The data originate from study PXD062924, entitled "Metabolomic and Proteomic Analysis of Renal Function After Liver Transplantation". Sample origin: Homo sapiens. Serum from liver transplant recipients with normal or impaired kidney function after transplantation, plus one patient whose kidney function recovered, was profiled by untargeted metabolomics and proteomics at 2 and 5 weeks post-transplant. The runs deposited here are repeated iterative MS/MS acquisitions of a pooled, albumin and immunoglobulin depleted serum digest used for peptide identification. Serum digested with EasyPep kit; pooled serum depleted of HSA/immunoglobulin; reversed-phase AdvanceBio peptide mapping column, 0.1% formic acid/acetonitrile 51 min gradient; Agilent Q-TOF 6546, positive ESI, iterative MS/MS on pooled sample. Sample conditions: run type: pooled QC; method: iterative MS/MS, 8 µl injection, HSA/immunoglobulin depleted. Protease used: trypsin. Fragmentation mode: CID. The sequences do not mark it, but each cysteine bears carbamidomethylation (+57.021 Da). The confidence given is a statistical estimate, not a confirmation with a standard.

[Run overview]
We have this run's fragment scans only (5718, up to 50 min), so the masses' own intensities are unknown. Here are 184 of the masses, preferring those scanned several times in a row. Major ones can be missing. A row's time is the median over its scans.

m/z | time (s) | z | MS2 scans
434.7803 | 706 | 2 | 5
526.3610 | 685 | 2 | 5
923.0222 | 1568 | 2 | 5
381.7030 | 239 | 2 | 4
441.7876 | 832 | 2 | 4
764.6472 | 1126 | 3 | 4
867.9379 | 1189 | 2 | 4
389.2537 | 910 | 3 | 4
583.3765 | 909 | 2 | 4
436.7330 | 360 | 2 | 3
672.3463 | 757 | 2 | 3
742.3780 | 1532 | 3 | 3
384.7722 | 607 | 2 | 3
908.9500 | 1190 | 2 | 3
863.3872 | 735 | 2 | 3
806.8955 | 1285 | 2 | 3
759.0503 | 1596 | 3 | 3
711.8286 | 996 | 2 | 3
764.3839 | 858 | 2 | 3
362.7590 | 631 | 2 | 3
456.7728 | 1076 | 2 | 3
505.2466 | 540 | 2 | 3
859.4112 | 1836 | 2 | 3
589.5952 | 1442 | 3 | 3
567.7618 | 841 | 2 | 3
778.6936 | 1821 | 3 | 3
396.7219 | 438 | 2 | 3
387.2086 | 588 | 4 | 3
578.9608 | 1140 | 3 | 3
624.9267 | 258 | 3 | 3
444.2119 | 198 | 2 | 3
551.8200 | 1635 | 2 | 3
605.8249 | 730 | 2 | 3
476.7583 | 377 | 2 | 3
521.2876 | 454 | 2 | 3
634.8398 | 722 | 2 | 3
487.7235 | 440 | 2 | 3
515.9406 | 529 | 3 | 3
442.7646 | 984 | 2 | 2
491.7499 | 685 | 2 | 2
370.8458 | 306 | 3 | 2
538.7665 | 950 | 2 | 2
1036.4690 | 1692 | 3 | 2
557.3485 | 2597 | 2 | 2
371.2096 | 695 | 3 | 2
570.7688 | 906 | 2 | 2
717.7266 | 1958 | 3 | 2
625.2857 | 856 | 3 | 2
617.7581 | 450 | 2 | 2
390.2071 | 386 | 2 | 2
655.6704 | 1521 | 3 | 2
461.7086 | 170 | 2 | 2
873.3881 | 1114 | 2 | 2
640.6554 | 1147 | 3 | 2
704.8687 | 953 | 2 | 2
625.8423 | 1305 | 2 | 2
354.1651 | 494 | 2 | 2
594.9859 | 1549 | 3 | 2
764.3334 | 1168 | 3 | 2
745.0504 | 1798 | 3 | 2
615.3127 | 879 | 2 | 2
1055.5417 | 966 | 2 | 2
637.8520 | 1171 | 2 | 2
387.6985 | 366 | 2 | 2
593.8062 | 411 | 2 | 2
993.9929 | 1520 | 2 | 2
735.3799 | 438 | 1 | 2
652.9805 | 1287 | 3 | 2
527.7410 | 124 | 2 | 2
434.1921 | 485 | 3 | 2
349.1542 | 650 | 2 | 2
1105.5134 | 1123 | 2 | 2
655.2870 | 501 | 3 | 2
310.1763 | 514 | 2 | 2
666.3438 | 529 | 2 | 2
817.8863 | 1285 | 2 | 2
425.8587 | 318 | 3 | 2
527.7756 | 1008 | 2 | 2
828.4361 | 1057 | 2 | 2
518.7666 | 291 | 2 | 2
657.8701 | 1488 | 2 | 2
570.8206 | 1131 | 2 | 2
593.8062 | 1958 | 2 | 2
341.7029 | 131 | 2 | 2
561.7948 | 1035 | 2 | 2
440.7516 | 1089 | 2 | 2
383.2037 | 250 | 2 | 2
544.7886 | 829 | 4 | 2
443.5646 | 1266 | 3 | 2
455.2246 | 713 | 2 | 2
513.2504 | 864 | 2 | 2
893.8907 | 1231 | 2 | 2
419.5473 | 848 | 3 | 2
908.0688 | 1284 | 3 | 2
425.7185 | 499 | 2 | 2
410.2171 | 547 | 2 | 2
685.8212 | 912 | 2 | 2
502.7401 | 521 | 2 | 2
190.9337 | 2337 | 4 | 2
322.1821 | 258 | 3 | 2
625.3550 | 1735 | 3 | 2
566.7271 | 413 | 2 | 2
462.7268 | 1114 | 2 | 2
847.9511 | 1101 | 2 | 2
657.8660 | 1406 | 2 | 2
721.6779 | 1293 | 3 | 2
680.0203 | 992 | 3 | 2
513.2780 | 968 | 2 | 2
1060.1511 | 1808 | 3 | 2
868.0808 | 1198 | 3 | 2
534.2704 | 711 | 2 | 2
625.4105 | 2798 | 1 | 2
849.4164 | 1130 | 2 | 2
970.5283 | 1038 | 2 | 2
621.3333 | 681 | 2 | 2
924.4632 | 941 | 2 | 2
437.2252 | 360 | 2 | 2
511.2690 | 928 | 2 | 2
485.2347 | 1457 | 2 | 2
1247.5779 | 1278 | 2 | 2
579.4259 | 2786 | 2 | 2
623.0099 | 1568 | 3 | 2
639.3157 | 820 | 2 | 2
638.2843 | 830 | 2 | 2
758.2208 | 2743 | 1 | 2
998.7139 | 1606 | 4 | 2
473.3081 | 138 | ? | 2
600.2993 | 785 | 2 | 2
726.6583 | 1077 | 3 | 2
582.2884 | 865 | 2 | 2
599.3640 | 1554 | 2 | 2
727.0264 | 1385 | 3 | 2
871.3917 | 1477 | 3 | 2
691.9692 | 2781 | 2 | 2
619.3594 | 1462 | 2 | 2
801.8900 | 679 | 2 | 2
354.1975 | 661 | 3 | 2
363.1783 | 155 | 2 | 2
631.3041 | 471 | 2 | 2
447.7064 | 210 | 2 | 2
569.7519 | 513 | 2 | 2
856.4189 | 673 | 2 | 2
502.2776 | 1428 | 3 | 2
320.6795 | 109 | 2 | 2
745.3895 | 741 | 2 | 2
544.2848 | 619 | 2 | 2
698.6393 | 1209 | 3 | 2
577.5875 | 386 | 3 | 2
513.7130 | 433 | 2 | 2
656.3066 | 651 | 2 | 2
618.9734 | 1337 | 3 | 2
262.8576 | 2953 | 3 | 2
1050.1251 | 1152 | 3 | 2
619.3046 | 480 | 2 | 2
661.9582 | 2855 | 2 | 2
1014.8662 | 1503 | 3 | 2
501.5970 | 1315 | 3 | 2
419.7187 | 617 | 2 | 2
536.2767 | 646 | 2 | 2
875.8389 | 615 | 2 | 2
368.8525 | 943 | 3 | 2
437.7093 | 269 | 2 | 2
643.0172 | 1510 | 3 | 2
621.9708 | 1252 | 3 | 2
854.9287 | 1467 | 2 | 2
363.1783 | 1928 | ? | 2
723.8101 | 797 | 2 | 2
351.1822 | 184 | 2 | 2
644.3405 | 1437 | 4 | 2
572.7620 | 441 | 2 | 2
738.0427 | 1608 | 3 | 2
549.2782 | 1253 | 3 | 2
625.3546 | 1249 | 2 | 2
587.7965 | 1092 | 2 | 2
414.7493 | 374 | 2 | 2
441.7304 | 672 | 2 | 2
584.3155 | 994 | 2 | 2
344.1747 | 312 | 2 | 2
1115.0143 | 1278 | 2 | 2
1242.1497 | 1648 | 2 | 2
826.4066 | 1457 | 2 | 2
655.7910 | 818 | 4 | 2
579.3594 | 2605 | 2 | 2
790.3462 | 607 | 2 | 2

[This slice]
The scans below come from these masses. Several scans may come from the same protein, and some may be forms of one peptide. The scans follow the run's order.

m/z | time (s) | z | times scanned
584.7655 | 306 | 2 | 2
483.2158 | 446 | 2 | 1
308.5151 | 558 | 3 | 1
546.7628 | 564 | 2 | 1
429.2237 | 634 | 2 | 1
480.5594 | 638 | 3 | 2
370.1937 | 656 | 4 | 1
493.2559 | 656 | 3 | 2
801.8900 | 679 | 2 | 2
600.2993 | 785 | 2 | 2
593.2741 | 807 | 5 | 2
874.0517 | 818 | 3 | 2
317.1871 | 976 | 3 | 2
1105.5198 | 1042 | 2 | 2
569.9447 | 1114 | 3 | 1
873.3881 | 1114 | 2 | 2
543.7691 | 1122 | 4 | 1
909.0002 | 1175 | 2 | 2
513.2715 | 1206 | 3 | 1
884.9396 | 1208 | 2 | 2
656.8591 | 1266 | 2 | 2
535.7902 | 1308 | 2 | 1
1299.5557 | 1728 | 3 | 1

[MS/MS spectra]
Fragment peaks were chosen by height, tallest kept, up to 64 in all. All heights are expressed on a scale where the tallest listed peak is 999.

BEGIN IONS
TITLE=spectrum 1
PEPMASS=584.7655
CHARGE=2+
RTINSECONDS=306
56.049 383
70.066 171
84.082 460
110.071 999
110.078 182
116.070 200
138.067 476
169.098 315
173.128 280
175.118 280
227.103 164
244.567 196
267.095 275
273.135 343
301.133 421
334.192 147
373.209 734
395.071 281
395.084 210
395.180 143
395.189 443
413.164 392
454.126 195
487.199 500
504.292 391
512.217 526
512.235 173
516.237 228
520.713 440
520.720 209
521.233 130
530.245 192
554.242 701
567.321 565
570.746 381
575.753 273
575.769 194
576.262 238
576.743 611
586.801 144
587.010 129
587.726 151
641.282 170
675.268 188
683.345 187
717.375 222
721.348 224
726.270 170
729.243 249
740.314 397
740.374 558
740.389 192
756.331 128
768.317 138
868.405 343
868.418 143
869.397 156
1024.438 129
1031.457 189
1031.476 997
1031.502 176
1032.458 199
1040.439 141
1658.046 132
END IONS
Matched peaks: [(395.189, "y3"), (868.405, "y8"), (1031.457, "y9"), (516.237, "y9^2"), (301.133, "b2"), (487.199, "b4"), (675.268, "b6"), (721.348, "y7-18"), (756.331, "b7-18"), (273.135, "a2"), (575.753, "p-18^2"), (576.262, "p-17^2"), (70.066, "Imm-P"), (84.082, "Imm-K-17"), (110.071, "Imm-H"), (1032.458, "y9+i")]
Shortlist:
  HYEGSTVPEK with a sodium ion in place of a proton (+21.982 Da) (unlocalised) | fairly high
Protein: Haptoglobin (HP, P00738)

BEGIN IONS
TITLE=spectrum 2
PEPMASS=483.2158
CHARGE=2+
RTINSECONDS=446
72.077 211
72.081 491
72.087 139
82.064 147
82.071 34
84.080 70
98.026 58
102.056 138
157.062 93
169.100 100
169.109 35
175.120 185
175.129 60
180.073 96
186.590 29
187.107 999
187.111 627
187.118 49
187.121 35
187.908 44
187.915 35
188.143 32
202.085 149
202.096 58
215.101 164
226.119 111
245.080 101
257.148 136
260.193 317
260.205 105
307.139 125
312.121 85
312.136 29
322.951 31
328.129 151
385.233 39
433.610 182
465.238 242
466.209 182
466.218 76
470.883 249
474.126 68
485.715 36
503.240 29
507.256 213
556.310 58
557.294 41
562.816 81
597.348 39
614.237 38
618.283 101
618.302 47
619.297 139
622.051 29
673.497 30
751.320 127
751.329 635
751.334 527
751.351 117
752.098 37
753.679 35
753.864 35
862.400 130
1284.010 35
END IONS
Matched peaks: -
Shortlist: no reliable match

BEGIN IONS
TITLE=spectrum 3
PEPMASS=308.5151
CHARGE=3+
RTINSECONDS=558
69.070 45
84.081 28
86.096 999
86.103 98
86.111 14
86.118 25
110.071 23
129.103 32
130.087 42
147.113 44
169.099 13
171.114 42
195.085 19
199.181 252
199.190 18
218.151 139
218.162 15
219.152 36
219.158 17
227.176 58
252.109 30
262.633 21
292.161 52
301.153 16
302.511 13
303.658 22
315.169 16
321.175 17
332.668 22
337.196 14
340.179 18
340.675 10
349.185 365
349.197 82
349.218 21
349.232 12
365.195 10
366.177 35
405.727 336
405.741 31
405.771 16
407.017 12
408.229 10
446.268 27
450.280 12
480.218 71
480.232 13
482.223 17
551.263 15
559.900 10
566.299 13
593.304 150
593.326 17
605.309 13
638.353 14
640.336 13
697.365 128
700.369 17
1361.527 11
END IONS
Matched peaks: [(147.113, "y1"), (218.151, "y2"), (446.268, "y4"), (292.161, "y5^2"), (640.336, "y6"), (697.365, "y7"), (349.185, "y7^2"), (405.727, "y8^2"), (227.176, "b2"), (129.103, "y1-18"), (130.087, "y1-17"), (315.169, "y3-18"), (566.299, "y5-17"), (340.179, "y7-18^2"), (340.675, "y7-17^2"), (199.181, "a2"), (302.511, "p-18^3"), (171.114, "internal LG"), (252.109, "internal GGH"), (365.195, "internal LGGH"), (366.177, "internal HLD"), (84.081, "Imm-K-17"), (86.096, "Imm-L/I"), (110.071, "Imm-H")]
Shortlist:
  ILGGHLDAK | high
Protein: Haptoglobin (HP, P00738) (or a close relative)

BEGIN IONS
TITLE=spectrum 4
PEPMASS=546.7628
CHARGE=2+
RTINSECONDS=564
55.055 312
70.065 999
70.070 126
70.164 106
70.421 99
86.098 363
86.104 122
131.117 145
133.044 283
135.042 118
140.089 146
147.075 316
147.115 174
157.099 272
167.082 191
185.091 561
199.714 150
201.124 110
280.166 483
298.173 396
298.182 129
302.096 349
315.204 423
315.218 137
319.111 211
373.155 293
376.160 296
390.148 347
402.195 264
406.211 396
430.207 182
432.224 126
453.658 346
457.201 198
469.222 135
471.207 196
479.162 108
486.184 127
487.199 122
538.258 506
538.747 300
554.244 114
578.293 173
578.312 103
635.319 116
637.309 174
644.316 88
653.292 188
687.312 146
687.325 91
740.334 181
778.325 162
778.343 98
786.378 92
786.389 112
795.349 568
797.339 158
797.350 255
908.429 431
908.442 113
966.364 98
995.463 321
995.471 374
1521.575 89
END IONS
Matched peaks: [(147.115, "y1"), (406.211, "y3"), (578.293, "y5"), (635.319, "y6"), (795.349, "y7"), (908.429, "y8"), (995.463, "y9"), (185.091, "b2"), (298.173, "b3"), (687.312, "b7"), (786.378, "b8"), (778.325, "y7-17"), (167.082, "b2-18"), (280.166, "b3-18"), (157.099, "a2"), (201.124, "internal SI"), (70.065, "Imm-P"), (86.098, "Imm-L/I"), (133.044, "Imm-C(cam)")]
Shortlist:
  PSICGTAVCK | high
Protein: Vitamin K-dependent protein S (PROS1, P07225)

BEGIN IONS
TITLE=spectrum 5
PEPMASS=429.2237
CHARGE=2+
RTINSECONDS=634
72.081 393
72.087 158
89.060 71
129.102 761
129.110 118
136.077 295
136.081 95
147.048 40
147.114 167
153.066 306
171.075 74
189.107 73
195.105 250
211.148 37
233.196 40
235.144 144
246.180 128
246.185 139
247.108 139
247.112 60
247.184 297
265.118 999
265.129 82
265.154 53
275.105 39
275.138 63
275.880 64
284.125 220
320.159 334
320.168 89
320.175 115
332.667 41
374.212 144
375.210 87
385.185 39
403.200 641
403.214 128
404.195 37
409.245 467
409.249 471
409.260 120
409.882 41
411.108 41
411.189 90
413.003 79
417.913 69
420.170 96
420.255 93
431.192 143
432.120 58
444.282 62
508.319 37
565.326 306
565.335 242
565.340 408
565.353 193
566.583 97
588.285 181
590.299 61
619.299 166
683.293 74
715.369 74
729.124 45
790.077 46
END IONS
Matched peaks: [(147.114, "y1"), (246.180, "y2"), (409.245, "y3"), (508.319, "y4"), (565.335, "y5"), (129.102, "y1-18"), (275.105, "b2-18"), (431.192, "b4-18"), (265.118, "a2"), (320.159, "internal YGV"), (72.081, "Imm-V"), (136.077, "Imm-Y")]
Shortlist:
  EYGVYVK | fairly high
Protein: Haptoglobin (HP, P00738) (or a close relative)

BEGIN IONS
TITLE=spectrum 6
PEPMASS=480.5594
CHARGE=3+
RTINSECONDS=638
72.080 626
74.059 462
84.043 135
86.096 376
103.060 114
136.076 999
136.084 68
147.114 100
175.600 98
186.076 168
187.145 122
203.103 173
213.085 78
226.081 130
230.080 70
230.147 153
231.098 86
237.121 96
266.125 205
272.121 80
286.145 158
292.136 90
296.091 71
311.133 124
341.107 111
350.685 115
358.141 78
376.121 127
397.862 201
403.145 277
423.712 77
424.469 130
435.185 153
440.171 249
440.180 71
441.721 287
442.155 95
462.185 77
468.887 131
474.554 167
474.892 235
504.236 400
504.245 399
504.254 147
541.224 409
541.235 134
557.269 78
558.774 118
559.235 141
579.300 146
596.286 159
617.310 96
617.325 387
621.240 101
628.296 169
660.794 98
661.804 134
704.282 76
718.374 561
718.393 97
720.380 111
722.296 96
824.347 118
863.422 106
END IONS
Matched peaks: [(147.114, "y1"), (74.059, "y1^2"), (504.245, "y4"), (617.325, "y5"), (718.374, "y6"), (231.098, "b2"), (403.145, "b4"), (559.235, "b6"), (722.296, "b7"), (350.685, "y6-18^2"), (863.422, "y7-18"), (596.286, "y11-18^2"), (660.794, "y12-18^2"), (213.085, "b2-18"), (442.155, "b5-18"), (541.224, "b6-18"), (704.282, "b7-18"), (203.103, "a2"), (474.554, "p-18^3"), (474.892, "p-17^3"), (435.185, "internal DGVY"), (72.080, "Imm-V"), (84.043, "Imm-E-18"), (86.096, "Imm-L/I"), (136.076, "Imm-Y")]
Shortlist:
  TEGDGVYTLNNEK | high
Protein: Haptoglobin (HP, P00738)

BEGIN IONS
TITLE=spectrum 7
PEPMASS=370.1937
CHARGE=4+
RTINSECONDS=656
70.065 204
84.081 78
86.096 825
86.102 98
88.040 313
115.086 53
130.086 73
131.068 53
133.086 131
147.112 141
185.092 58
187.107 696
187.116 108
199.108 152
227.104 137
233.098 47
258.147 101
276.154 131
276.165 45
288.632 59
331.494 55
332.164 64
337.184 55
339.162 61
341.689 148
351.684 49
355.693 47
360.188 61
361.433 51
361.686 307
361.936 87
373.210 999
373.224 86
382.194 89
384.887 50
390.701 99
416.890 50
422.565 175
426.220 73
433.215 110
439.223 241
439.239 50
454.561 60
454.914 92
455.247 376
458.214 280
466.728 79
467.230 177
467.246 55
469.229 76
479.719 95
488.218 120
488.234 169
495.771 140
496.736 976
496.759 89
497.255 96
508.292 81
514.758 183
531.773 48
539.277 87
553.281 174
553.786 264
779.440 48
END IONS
Matched peaks: [(147.112, "y1"), (276.154, "y2"), (373.210, "y3"), (187.107, "y3^2"), (422.565, "y11^3"), (454.914, "y12^3"), (496.736, "b9^2"), (331.494, "b9^3"), (553.281, "b10^2"), (130.086, "y1-17"), (258.147, "y2-18"), (488.218, "b9-17^2"), (88.040, "a1"), (185.092, "a2"), (199.108, "internal PE-28"), (227.104, "internal PE"), (70.065, "Imm-P"), (84.081, "Imm-K-17"), (86.096, "Imm-L/I")]
Shortlist:
  DPNHFRPAGLPEK | high
Protein: Serum amyloid A-1 protein (SAA1, P0DJI8) (or a close relative)

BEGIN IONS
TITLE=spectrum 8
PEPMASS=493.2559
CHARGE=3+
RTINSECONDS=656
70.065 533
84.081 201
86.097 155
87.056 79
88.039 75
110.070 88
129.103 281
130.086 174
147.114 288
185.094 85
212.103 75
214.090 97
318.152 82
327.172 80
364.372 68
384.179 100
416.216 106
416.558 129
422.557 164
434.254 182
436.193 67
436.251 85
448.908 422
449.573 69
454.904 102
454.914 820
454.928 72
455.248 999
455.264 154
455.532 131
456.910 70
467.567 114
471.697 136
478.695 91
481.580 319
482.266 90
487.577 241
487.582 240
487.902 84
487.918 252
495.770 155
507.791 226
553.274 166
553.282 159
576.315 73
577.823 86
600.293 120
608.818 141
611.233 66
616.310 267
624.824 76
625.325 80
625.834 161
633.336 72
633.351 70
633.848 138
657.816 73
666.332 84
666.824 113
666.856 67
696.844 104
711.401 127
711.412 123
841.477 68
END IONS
Same neutral mass as scan 7, at another charge and at about the same time. Recurring here: that scan's b10^2, y1 and y12^3.
Matched peaks: [(147.114, "y1"), (711.401, "y7"), (434.254, "y8^2"), (507.791, "y9^2"), (576.315, "y10^2"), (633.336, "y11^2"), (454.914, "y12^3"), (384.179, "b6^2"), (553.282, "b10^2"), (666.332, "b12^2"), (129.103, "y1-18"), (130.086, "y1-17"), (624.824, "y11-17^2"), (657.816, "b12-17^2"), (88.039, "a1"), (185.094, "a2"), (487.582, "p-17^3"), (436.251, "internal PAGLP"), (70.065, "Imm-P"), (84.081, "Imm-K-17"), (86.097, "Imm-L/I"), (87.056, "Imm-N"), (110.070, "Imm-H"), (455.248, "y12^3+i"), (487.918, "p-17^3+i"), (625.325, "y11-17^2+i")]
Shortlist:
  DPNHFRPAGLPEK | high
Protein: Serum amyloid A-1 protein (SAA1, P0DJI8) (or a close relative)

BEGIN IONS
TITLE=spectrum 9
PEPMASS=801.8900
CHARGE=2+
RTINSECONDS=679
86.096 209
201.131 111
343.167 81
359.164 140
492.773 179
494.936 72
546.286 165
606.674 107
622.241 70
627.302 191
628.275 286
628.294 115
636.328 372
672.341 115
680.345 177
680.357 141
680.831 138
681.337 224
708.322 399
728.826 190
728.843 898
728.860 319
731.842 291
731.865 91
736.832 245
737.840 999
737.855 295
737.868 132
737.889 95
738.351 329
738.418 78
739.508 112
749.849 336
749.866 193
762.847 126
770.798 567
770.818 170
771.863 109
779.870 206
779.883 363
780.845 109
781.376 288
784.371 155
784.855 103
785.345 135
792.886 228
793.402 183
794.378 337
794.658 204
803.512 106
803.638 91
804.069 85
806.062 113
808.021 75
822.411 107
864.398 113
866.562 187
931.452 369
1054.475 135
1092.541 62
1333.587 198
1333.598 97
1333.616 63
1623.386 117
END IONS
Matched peaks: [(931.452, "y8"), (1333.587, "y12"), (672.341, "b6"), (1092.541, "b10"), (728.843, "b13^2"), (736.832, "y13-17^2"), (792.886, "p-18^2"), (86.096, "Imm-L/I")]
Shortlist:
  LRTEGDGVYTLNDK with a sodium ion in place of a proton (+21.982 Da) (unlocalised) | very low
Protein: Haptoglobin (HP, P00738) (or a close relative), if the peptide is right

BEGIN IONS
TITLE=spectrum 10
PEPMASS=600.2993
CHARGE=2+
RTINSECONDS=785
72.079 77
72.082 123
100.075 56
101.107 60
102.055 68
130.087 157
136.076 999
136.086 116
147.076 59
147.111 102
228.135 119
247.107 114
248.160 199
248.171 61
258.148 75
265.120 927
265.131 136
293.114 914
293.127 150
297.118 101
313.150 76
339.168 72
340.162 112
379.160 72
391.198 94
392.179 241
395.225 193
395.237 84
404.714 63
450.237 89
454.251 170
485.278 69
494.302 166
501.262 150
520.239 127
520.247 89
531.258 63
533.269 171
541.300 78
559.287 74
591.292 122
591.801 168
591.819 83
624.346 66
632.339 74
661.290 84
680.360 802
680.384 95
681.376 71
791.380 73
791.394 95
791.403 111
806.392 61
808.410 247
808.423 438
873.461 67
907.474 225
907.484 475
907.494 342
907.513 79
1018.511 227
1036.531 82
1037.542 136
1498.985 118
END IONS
Matched peaks: [(147.111, "y1"), (248.160, "y2"), (395.225, "y3"), (494.302, "y4"), (680.360, "y6"), (808.423, "y7"), (404.714, "y7^2"), (907.484, "y8"), (454.251, "y8^2"), (1036.531, "y9"), (293.114, "b2"), (392.179, "b3"), (520.239, "b4"), (130.087, "y1-17"), (791.394, "y7-17"), (1018.511, "y9-18"), (265.120, "a2"), (591.292, "p-18^2"), (228.135, "internal VQ"), (72.082, "Imm-V"), (101.107, "Imm-K"), (102.055, "Imm-E"), (136.076, "Imm-Y")]
Shortlist:
  YEVQGEVFTK | high
Protein: C-reactive protein (CRP, P02741)

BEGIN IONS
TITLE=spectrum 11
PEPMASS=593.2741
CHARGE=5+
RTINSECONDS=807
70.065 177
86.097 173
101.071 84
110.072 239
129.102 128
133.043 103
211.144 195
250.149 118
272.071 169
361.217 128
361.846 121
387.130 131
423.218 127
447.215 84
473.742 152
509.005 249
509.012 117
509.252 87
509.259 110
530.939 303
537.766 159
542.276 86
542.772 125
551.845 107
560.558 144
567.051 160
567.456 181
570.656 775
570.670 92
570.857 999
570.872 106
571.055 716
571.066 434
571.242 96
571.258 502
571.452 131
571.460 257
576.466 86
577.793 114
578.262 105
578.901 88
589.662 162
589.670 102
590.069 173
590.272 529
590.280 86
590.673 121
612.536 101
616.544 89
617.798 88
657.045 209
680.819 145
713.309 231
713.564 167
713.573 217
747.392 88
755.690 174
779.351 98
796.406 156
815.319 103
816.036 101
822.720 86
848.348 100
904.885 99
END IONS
Matched peaks: [(361.217, "y3"), (473.742, "y8^2"), (542.276, "y9^2"), (361.846, "y9^3"), (577.793, "y10^2"), (423.218, "y11^3"), (747.392, "y13^2"), (530.939, "y14^3"), (570.656, "y25^5"), (211.144, "b2"), (815.319, "b7"), (848.348, "b15^2"), (904.885, "b16^2"), (779.351, "b21^3"), (589.670, "p-18^5"), (387.130, "internal PEC"), (70.065, "Imm-P"), (86.097, "Imm-L/I"), (110.072, "Imm-H"), (133.043, "Imm-C(cam)"), (570.857, "y25^5+i"), (571.055, "y25^5+2i"), (571.258, "y25^5+3i")]
Shortlist:
  LPECEADDGCPKPPEIAHGYVEHSVR | fairly high
Protein: Haptoglobin (HP, P00738)

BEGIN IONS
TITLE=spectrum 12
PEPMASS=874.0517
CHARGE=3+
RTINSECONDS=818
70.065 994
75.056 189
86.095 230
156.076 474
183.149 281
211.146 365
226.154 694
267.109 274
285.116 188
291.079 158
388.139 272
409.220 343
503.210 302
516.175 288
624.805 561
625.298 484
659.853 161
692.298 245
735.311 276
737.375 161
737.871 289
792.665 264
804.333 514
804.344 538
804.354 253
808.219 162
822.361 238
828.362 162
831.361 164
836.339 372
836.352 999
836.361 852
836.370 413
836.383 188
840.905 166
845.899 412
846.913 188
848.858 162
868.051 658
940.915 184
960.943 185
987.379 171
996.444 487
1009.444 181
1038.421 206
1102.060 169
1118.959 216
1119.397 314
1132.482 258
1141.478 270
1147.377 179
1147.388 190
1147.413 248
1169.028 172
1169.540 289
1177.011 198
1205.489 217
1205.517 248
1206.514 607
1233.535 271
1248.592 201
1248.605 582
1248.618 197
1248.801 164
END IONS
Matched peaks: [(156.076, "y1"), (285.116, "y2"), (1248.605, "y11"), (624.805, "y11^2"), (737.375, "y13^2"), (845.899, "y15^2"), (960.943, "y17^2"), (996.444, "y18^2"), (1205.517, "y21^2"), (836.361, "y22^3"), (211.146, "b2"), (987.379, "b9"), (1147.413, "b10"), (735.311, "b13^2"), (267.109, "y2-18"), (1132.482, "y20-17^2"), (183.149, "a2"), (868.051, "p-18^3"), (516.175, "internal PECE"), (70.065, "Imm-P"), (86.095, "Imm-L/I")]
Shortlist:
  LPECEADDGCPKPPEIAHGYVEH | fairly high
Protein: Haptoglobin (HP, P00738)

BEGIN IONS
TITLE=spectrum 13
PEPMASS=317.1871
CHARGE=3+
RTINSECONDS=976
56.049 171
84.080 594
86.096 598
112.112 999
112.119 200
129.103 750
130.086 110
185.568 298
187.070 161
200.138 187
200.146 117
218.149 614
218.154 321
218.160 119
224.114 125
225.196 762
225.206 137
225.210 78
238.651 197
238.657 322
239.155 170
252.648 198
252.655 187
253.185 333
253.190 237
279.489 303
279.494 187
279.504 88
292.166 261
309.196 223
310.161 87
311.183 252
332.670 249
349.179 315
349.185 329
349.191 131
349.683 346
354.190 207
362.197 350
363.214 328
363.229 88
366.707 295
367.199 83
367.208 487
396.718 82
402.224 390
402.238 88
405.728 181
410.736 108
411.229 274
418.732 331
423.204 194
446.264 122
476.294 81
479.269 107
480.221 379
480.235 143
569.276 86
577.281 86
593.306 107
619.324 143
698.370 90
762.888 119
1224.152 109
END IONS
Compared with scan 3, this peptide measures about 26.02 Da heavier. Shared peaks include scan 3's y2, y4, y5^2, y7^2 and y8^2. Moved by the same mass: scan 3's b2 to 253.190.
Matched peaks: [(218.149, "y2"), (446.264, "y4"), (292.166, "y5^2"), (349.185, "y7^2"), (405.728, "y8^2"), (253.190, "b2"), (252.648, "b5^2"), (309.196, "b6^2"), (366.707, "b7^2"), (402.224, "b8^2"), (129.103, "y1-18"), (130.086, "y1-17"), (200.138, "y2-18"), (396.718, "y8-18^2"), (112.112, "a1"), (225.196, "a2"), (311.183, "p-18^3"), (84.080, "Imm-K-17"), (86.096, "Imm-L/I")]
Shortlist:
  [Delta:H(2)C(2)]-ILGGHLDAK | fairly high
Protein: Haptoglobin (HP, P00738) (or a close relative)

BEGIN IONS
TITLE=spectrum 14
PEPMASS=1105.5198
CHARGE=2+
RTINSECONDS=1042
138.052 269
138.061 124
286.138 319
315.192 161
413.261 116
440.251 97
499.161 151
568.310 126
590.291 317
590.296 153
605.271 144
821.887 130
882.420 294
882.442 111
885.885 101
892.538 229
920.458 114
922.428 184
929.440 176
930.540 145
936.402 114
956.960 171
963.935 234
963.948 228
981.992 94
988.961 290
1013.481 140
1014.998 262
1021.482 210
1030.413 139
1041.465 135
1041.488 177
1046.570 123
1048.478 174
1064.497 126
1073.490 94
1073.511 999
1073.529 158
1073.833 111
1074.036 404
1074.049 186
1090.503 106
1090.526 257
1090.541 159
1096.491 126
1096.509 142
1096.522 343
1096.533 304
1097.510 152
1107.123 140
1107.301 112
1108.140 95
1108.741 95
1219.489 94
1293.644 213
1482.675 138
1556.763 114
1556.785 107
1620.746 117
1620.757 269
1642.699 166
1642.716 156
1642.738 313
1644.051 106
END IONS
Matched peaks: [(1642.738, "y14"), (963.948, "y17^2"), (1013.481, "y18^2"), (440.251, "b5"), (568.310, "b6"), (988.961, "b18^2"), (605.271, "y6-64"), (1073.529, "p-64^2"), (1096.522, "p-18^2")]
Shortlist:
  SPVGVQPILNEHTFCAGM[Oxidation]SK with a sodium ion in place of a proton (+21.982 Da) (unlocalised) | low
Protein: Haptoglobin (HP, P00738), if the peptide is right

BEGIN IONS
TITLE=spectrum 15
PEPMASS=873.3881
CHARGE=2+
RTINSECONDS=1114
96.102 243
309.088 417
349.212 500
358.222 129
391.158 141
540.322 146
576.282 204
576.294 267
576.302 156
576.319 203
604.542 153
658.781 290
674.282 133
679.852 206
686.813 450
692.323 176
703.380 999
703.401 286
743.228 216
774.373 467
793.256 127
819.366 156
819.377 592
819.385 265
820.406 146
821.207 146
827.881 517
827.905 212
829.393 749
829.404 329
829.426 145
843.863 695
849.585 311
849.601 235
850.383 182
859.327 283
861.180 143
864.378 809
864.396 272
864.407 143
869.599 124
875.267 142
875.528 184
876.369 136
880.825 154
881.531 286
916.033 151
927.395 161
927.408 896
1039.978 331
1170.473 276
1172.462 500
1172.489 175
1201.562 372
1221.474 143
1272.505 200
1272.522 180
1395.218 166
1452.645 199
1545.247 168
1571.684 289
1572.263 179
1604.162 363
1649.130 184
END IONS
Matched peaks: -
Shortlist: no reliable match

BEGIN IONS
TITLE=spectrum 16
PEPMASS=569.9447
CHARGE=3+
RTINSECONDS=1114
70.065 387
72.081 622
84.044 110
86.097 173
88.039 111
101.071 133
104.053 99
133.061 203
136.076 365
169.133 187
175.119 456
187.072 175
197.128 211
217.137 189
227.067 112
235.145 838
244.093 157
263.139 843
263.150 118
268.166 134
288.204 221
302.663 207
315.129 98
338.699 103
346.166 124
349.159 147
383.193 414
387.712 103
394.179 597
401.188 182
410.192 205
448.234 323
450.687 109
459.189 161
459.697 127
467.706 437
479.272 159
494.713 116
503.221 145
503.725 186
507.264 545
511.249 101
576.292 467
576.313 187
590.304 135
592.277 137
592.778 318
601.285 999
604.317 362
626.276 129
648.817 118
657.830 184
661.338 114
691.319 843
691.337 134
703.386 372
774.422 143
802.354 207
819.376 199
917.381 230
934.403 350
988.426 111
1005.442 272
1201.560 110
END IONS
Matched peaks: [(175.119, "y1"), (288.204, "y2"), (448.234, "y3"), (576.292, "y4"), (691.319, "y5"), (346.166, "y5^2"), (819.376, "y6"), (410.192, "y6^2"), (934.403, "y7"), (467.706, "y7^2"), (1005.442, "y8"), (503.221, "y8^2"), (1201.560, "y10"), (601.285, "y10^2"), (657.830, "y11^2"), (263.139, "b2"), (394.179, "b3"), (507.264, "b4"), (604.317, "b5"), (703.386, "b6"), (774.422, "b7"), (802.354, "y6-17"), (401.188, "y6-18^2"), (917.381, "y7-17"), (459.189, "y7-17^2"), (494.713, "y8-17^2"), (592.277, "y10-18^2"), (592.778, "y10-17^2"), (648.817, "y11-18^2"), (235.145, "a2"), (479.272, "a4"), (169.133, "internal PV-28"), (187.072, "internal AD"), (197.128, "internal PV"), (244.093, "internal DQ"), (268.166, "internal PVA"), (315.129, "internal ADQ"), (383.193, "internal PVAD"), (511.249, "internal PVADQ"), (626.276, "internal PVADQD"), (70.065, "Imm-P"), (72.081, "Imm-V"), (84.044, "Imm-Q-17"), (86.097, "Imm-L/I"), (88.039, "Imm-D"), (101.071, "Imm-Q"), (104.053, "Imm-M"), (136.076, "Imm-Y")]
Shortlist:
  YVMLPVADQDQCIR | high
Protein: Haptoglobin (HP, P00738)

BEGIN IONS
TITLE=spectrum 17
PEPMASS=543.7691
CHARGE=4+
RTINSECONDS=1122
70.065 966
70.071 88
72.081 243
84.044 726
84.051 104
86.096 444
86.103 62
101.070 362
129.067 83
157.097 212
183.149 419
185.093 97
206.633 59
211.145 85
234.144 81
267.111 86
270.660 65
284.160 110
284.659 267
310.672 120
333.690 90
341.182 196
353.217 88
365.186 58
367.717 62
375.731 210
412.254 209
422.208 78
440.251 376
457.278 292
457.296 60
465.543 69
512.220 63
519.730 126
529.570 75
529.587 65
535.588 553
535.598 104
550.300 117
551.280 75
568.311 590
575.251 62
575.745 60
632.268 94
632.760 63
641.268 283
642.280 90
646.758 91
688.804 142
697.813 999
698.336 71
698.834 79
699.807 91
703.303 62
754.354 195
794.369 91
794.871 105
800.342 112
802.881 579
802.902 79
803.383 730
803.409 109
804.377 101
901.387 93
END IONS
Matched peaks: [(234.144, "y2"), (365.186, "y3"), (422.208, "y4"), (800.342, "y7"), (901.387, "y8"), (519.730, "y9^2"), (641.268, "y11^2"), (697.813, "y12^2"), (465.543, "y12^3"), (754.354, "y13^2"), (802.881, "y14^2"), (535.588, "y14^3"), (185.093, "b2"), (284.160, "b3"), (341.182, "b4"), (440.251, "b5"), (568.311, "b6"), (575.251, "y10-18^2"), (575.745, "y10-17^2"), (632.268, "y11-18^2"), (632.760, "y11-17^2"), (688.804, "y12-18^2"), (794.369, "y14-17^2"), (550.300, "b6-18"), (551.280, "b6-17"), (157.097, "a2"), (412.254, "a5"), (129.067, "internal AG"), (183.149, "internal PI-28"), (211.145, "internal PI"), (267.111, "internal EH"), (353.217, "internal PVGV"), (70.065, "Imm-P"), (72.081, "Imm-V"), (84.044, "Imm-E-18"), (86.096, "Imm-L/I"), (101.070, "Imm-Q"), (794.871, "y14-17^2+i"), (803.383, "y14^2+i")]
Shortlist:
  SPVGVQPILNEHTFCAGMSK | high
Protein: Haptoglobin (HP, P00738)

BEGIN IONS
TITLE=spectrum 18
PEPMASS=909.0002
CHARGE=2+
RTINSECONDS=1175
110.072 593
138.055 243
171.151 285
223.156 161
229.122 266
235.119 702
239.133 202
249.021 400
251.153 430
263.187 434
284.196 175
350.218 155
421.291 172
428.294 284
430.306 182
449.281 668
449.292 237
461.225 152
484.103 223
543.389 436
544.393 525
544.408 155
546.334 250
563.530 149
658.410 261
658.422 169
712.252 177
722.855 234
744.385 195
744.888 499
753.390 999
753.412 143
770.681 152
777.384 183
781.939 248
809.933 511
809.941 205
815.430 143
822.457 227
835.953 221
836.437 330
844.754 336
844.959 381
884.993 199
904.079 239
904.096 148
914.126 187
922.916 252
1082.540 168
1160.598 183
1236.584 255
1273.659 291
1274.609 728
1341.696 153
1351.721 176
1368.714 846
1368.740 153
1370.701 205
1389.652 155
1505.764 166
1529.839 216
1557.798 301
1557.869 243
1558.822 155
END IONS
Matched peaks: [(430.306, "y4"), (543.389, "y5"), (1368.714, "y12"), (1505.764, "y13"), (753.390, "y13^2"), (809.933, "y14^2"), (449.292, "b4"), (546.334, "b5"), (1274.609, "b11"), (722.855, "b13^2"), (1557.798, "b14"), (835.953, "b15^2"), (744.385, "y13-18^2"), (744.888, "y13-17^2"), (171.151, "a2"), (421.291, "a4"), (284.196, "internal IGL"), (350.218, "internal VLH"), (110.072, "Imm-H")]
Shortlist:
  VVLHPNYSQVDIGLIK, carrying a sodium ion in place of a proton (+21.982 Da) at an undetermined site | fairly high
Protein: Haptoglobin (HP, P00738)

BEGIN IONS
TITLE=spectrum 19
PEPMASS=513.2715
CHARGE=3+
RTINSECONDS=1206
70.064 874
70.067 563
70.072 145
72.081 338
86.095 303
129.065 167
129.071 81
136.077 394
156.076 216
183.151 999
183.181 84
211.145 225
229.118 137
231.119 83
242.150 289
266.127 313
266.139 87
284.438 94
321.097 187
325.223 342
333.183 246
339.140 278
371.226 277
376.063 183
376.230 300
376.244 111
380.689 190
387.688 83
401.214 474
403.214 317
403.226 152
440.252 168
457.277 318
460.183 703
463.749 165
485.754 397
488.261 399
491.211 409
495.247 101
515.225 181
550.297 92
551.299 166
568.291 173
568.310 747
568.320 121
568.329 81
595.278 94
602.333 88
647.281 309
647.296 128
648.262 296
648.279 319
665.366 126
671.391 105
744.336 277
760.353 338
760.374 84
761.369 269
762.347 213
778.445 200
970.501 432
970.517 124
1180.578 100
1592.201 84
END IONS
Against scan 17, this peptide measures about 634.25 Da lighter. Shared peaks include scan 17's b5 and b6. Shifted by that mass, divided by the ion's charge: that scan's y12^2 to 380.689 (y6^2 here), y14^2 to 485.754 (y8^2 here).
Matched peaks: [(647.281, "y5"), (380.689, "y6^2"), (970.501, "y8"), (485.754, "y8^2"), (440.252, "b5"), (568.310, "b6"), (665.366, "b7"), (778.445, "b8"), (515.225, "y4-18"), (550.297, "b6-18"), (70.064, "Imm-P"), (72.081, "Imm-V"), (86.095, "Imm-L/I")]
Shortlist:
  SPVGVQPILNEHTF | fairly high
Protein: Haptoglobin (HP, P00738) (or a close relative)

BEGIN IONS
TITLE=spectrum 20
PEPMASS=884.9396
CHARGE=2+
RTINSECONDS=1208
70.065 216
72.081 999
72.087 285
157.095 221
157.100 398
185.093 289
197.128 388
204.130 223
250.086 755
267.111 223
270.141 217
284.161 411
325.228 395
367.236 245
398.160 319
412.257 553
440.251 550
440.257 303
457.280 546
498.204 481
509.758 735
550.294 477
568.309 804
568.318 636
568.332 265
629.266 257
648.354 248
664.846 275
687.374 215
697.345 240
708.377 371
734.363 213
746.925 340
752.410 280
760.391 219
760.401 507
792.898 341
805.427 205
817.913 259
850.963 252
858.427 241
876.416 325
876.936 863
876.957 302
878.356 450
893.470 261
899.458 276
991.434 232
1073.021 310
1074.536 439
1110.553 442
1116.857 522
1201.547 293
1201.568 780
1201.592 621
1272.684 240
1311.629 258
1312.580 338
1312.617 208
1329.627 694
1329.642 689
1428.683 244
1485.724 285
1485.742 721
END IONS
Compared with scan 19, the neutral mass is about 231.07 Da heavier. Recurring here: that scan's b5 and b6. Moved by the same mass: that scan's y5 to 878.356 (y7 here), y8 to 1201.568 (y10 here).
Matched peaks: [(250.086, "y2"), (498.204, "y4"), (878.356, "y7"), (991.434, "y8"), (1201.568, "y10"), (1329.627, "y11"), (1428.683, "y12"), (1485.724, "y13"), (792.898, "y14^2"), (185.093, "b2"), (284.161, "b3"), (440.251, "b5"), (568.309, "b6"), (760.401, "b14^2"), (1311.629, "y11-18"), (734.363, "y13-18^2"), (550.294, "b6-18"), (157.095, "a2"), (412.257, "a5"), (70.065, "Imm-P"), (72.081, "Imm-V")]
Shortlist:
  SPVGVQPILNEHTFCA | high
Protein: Haptoglobin (HP, P00738)

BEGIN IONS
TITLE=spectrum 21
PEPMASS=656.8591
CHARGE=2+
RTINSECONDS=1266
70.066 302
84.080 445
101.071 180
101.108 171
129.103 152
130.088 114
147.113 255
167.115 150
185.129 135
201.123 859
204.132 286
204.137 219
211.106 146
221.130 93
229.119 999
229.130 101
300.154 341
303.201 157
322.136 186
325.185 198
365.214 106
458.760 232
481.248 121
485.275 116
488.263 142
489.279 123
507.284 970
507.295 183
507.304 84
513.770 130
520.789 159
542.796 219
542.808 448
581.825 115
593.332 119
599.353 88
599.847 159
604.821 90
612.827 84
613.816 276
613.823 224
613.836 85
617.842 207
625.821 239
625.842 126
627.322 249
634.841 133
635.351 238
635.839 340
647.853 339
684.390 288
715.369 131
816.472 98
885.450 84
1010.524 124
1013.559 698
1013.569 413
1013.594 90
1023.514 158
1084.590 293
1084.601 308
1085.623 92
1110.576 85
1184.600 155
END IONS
Matched peaks: -
Shortlist: not identified

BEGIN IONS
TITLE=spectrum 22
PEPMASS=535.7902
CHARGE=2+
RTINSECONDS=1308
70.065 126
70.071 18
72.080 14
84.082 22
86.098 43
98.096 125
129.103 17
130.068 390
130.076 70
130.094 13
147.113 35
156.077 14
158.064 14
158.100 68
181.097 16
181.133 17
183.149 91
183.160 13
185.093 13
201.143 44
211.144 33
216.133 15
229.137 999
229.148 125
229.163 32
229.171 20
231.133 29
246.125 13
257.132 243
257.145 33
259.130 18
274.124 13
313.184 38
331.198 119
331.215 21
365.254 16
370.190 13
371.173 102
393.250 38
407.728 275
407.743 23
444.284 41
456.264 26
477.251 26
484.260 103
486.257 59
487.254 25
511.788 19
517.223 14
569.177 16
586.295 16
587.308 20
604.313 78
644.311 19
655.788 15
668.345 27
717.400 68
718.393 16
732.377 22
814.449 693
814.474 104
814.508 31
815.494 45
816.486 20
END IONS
Matched peaks: [(147.113, "y1"), (331.198, "y3"), (444.284, "y4"), (604.313, "y5"), (717.400, "y6"), (814.449, "y7"), (407.728, "y7^2"), (257.132, "b2"), (129.103, "y1-18"), (216.133, "y2-18"), (313.184, "y3-18"), (586.295, "y5-18"), (98.096, "a1"), (229.137, "a2"), (183.149, "internal PI-28"), (185.093, "internal PS"), (211.144, "internal PI"), (246.125, "internal IC-28"), (274.124, "internal IC"), (371.173, "internal PIC"), (484.260, "internal PICL"), (668.345, "internal PICLPS"), (70.065, "Imm-P"), (72.080, "Imm-V"), (84.082, "Imm-K-17"), (86.098, "Imm-L/I")]
Shortlist:
  [Delta:H(2)C(2)]-VMPICLPSK | medium
Protein: Haptoglobin (HP, P00738) (or a close relative), if the peptide is right

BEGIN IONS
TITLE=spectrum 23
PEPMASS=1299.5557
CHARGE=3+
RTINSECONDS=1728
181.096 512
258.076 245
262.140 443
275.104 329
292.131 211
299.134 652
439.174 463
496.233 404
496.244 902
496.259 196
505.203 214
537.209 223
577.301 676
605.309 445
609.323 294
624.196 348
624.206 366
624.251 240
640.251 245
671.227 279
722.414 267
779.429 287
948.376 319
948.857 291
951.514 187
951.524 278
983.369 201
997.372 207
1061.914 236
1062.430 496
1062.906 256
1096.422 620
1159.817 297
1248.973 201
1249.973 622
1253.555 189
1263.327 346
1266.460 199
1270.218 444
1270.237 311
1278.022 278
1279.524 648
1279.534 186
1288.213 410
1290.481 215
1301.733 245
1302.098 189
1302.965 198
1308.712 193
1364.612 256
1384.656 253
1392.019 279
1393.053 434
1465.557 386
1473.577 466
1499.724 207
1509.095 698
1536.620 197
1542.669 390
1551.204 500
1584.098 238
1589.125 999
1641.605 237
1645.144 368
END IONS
Matched peaks: [(262.140, "y2"), (496.244, "y4"), (609.323, "y5"), (722.414, "y6"), (779.429, "y7"), (951.514, "y9"), (292.131, "b2"), (1061.914, "b19^2"), (1473.577, "b25^2"), (1509.095, "b26^2"), (1384.656, "y12-17"), (1499.724, "y13-17"), (275.104, "b2-17"), (1641.605, "b15-17"), (1290.481, "b23-17^2")]
Shortlist:
  YQEDTCYGDAGSAFAVHDLEEDTWYATGILSFDK plus a sodium ion in place of a proton (+21.982 Da), site not determined | low
Protein: Haptoglobin (HP, P00738), if the peptide is right

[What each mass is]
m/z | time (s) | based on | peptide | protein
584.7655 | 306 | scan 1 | HYEGSTVPEK plus a sodium ion in place of a proton (+21.982 Da), site not determined | HP
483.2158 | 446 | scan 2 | unassigned | -
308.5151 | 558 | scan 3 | ILGGHLDAK | HP (or a close relative)
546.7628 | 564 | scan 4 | PSICGTAVCK | PROS1
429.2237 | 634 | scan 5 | EYGVYVK | HP (or a close relative)
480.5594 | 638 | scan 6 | TEGDGVYTLNNEK | HP
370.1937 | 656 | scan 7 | DPNHFRPAGLPEK | SAA1 (or a close relative)
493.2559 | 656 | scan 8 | DPNHFRPAGLPEK | SAA1 (or a close relative)
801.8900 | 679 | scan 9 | LRTEGDGVYTLNDK with a sodium ion in place of a proton (+21.982 Da) (unlocalised) (only a guess) | HP (or a close relative), if the peptide is right
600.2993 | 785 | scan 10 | YEVQGEVFTK | CRP
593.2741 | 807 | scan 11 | LPECEADDGCPKPPEIAHGYVEHSVR | HP
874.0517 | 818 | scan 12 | LPECEADDGCPKPPEIAHGYVEH | HP
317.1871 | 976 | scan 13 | [Delta:H(2)C(2)]-ILGGHLDAK | HP (or a close relative)
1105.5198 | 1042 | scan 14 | SPVGVQPILNEHTFCAGM[Oxidation]SK plus a sodium ion in place of a proton (+21.982 Da), site not determined (only a guess) | HP, if the peptide is right
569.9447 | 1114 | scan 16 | YVMLPVADQDQCIR | HP
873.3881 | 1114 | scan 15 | unassigned | -
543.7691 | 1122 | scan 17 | SPVGVQPILNEHTFCAGMSK | HP
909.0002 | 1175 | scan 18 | VVLHPNYSQVDIGLIK plus a sodium ion in place of a proton (+21.982 Da), site not determined | HP
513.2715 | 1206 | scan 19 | SPVGVQPILNEHTF | HP (or a close relative)
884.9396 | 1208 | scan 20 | SPVGVQPILNEHTFCA | HP
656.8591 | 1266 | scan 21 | unassigned | -
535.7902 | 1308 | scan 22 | [Delta:H(2)C(2)]-VMPICLPSK (uncertain) | HP (or a close relative), if the peptide is right
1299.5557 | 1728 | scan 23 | YQEDTCYGDAGSAFAVHDLEEDTWYATGILSFDK and a sodium ion in place of a proton (+21.982 Da), position not fixed by the fragments (only a guess) | HP, if the peptide is right

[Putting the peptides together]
- Scans 1, 3, 5, 6, 11, 12, 13, 16, 17, 18, 19 and 20: 11 peptides of Haptoglobin (HP, P00738). These scans cover residues 83-108, 119-131, 162-170, 236-251, 298-321, 326-345 and 385-391 of its 406 residues. 3 of the peptides could also come from a close relative. Scans 9, 14, 22 and 23 may belong here too.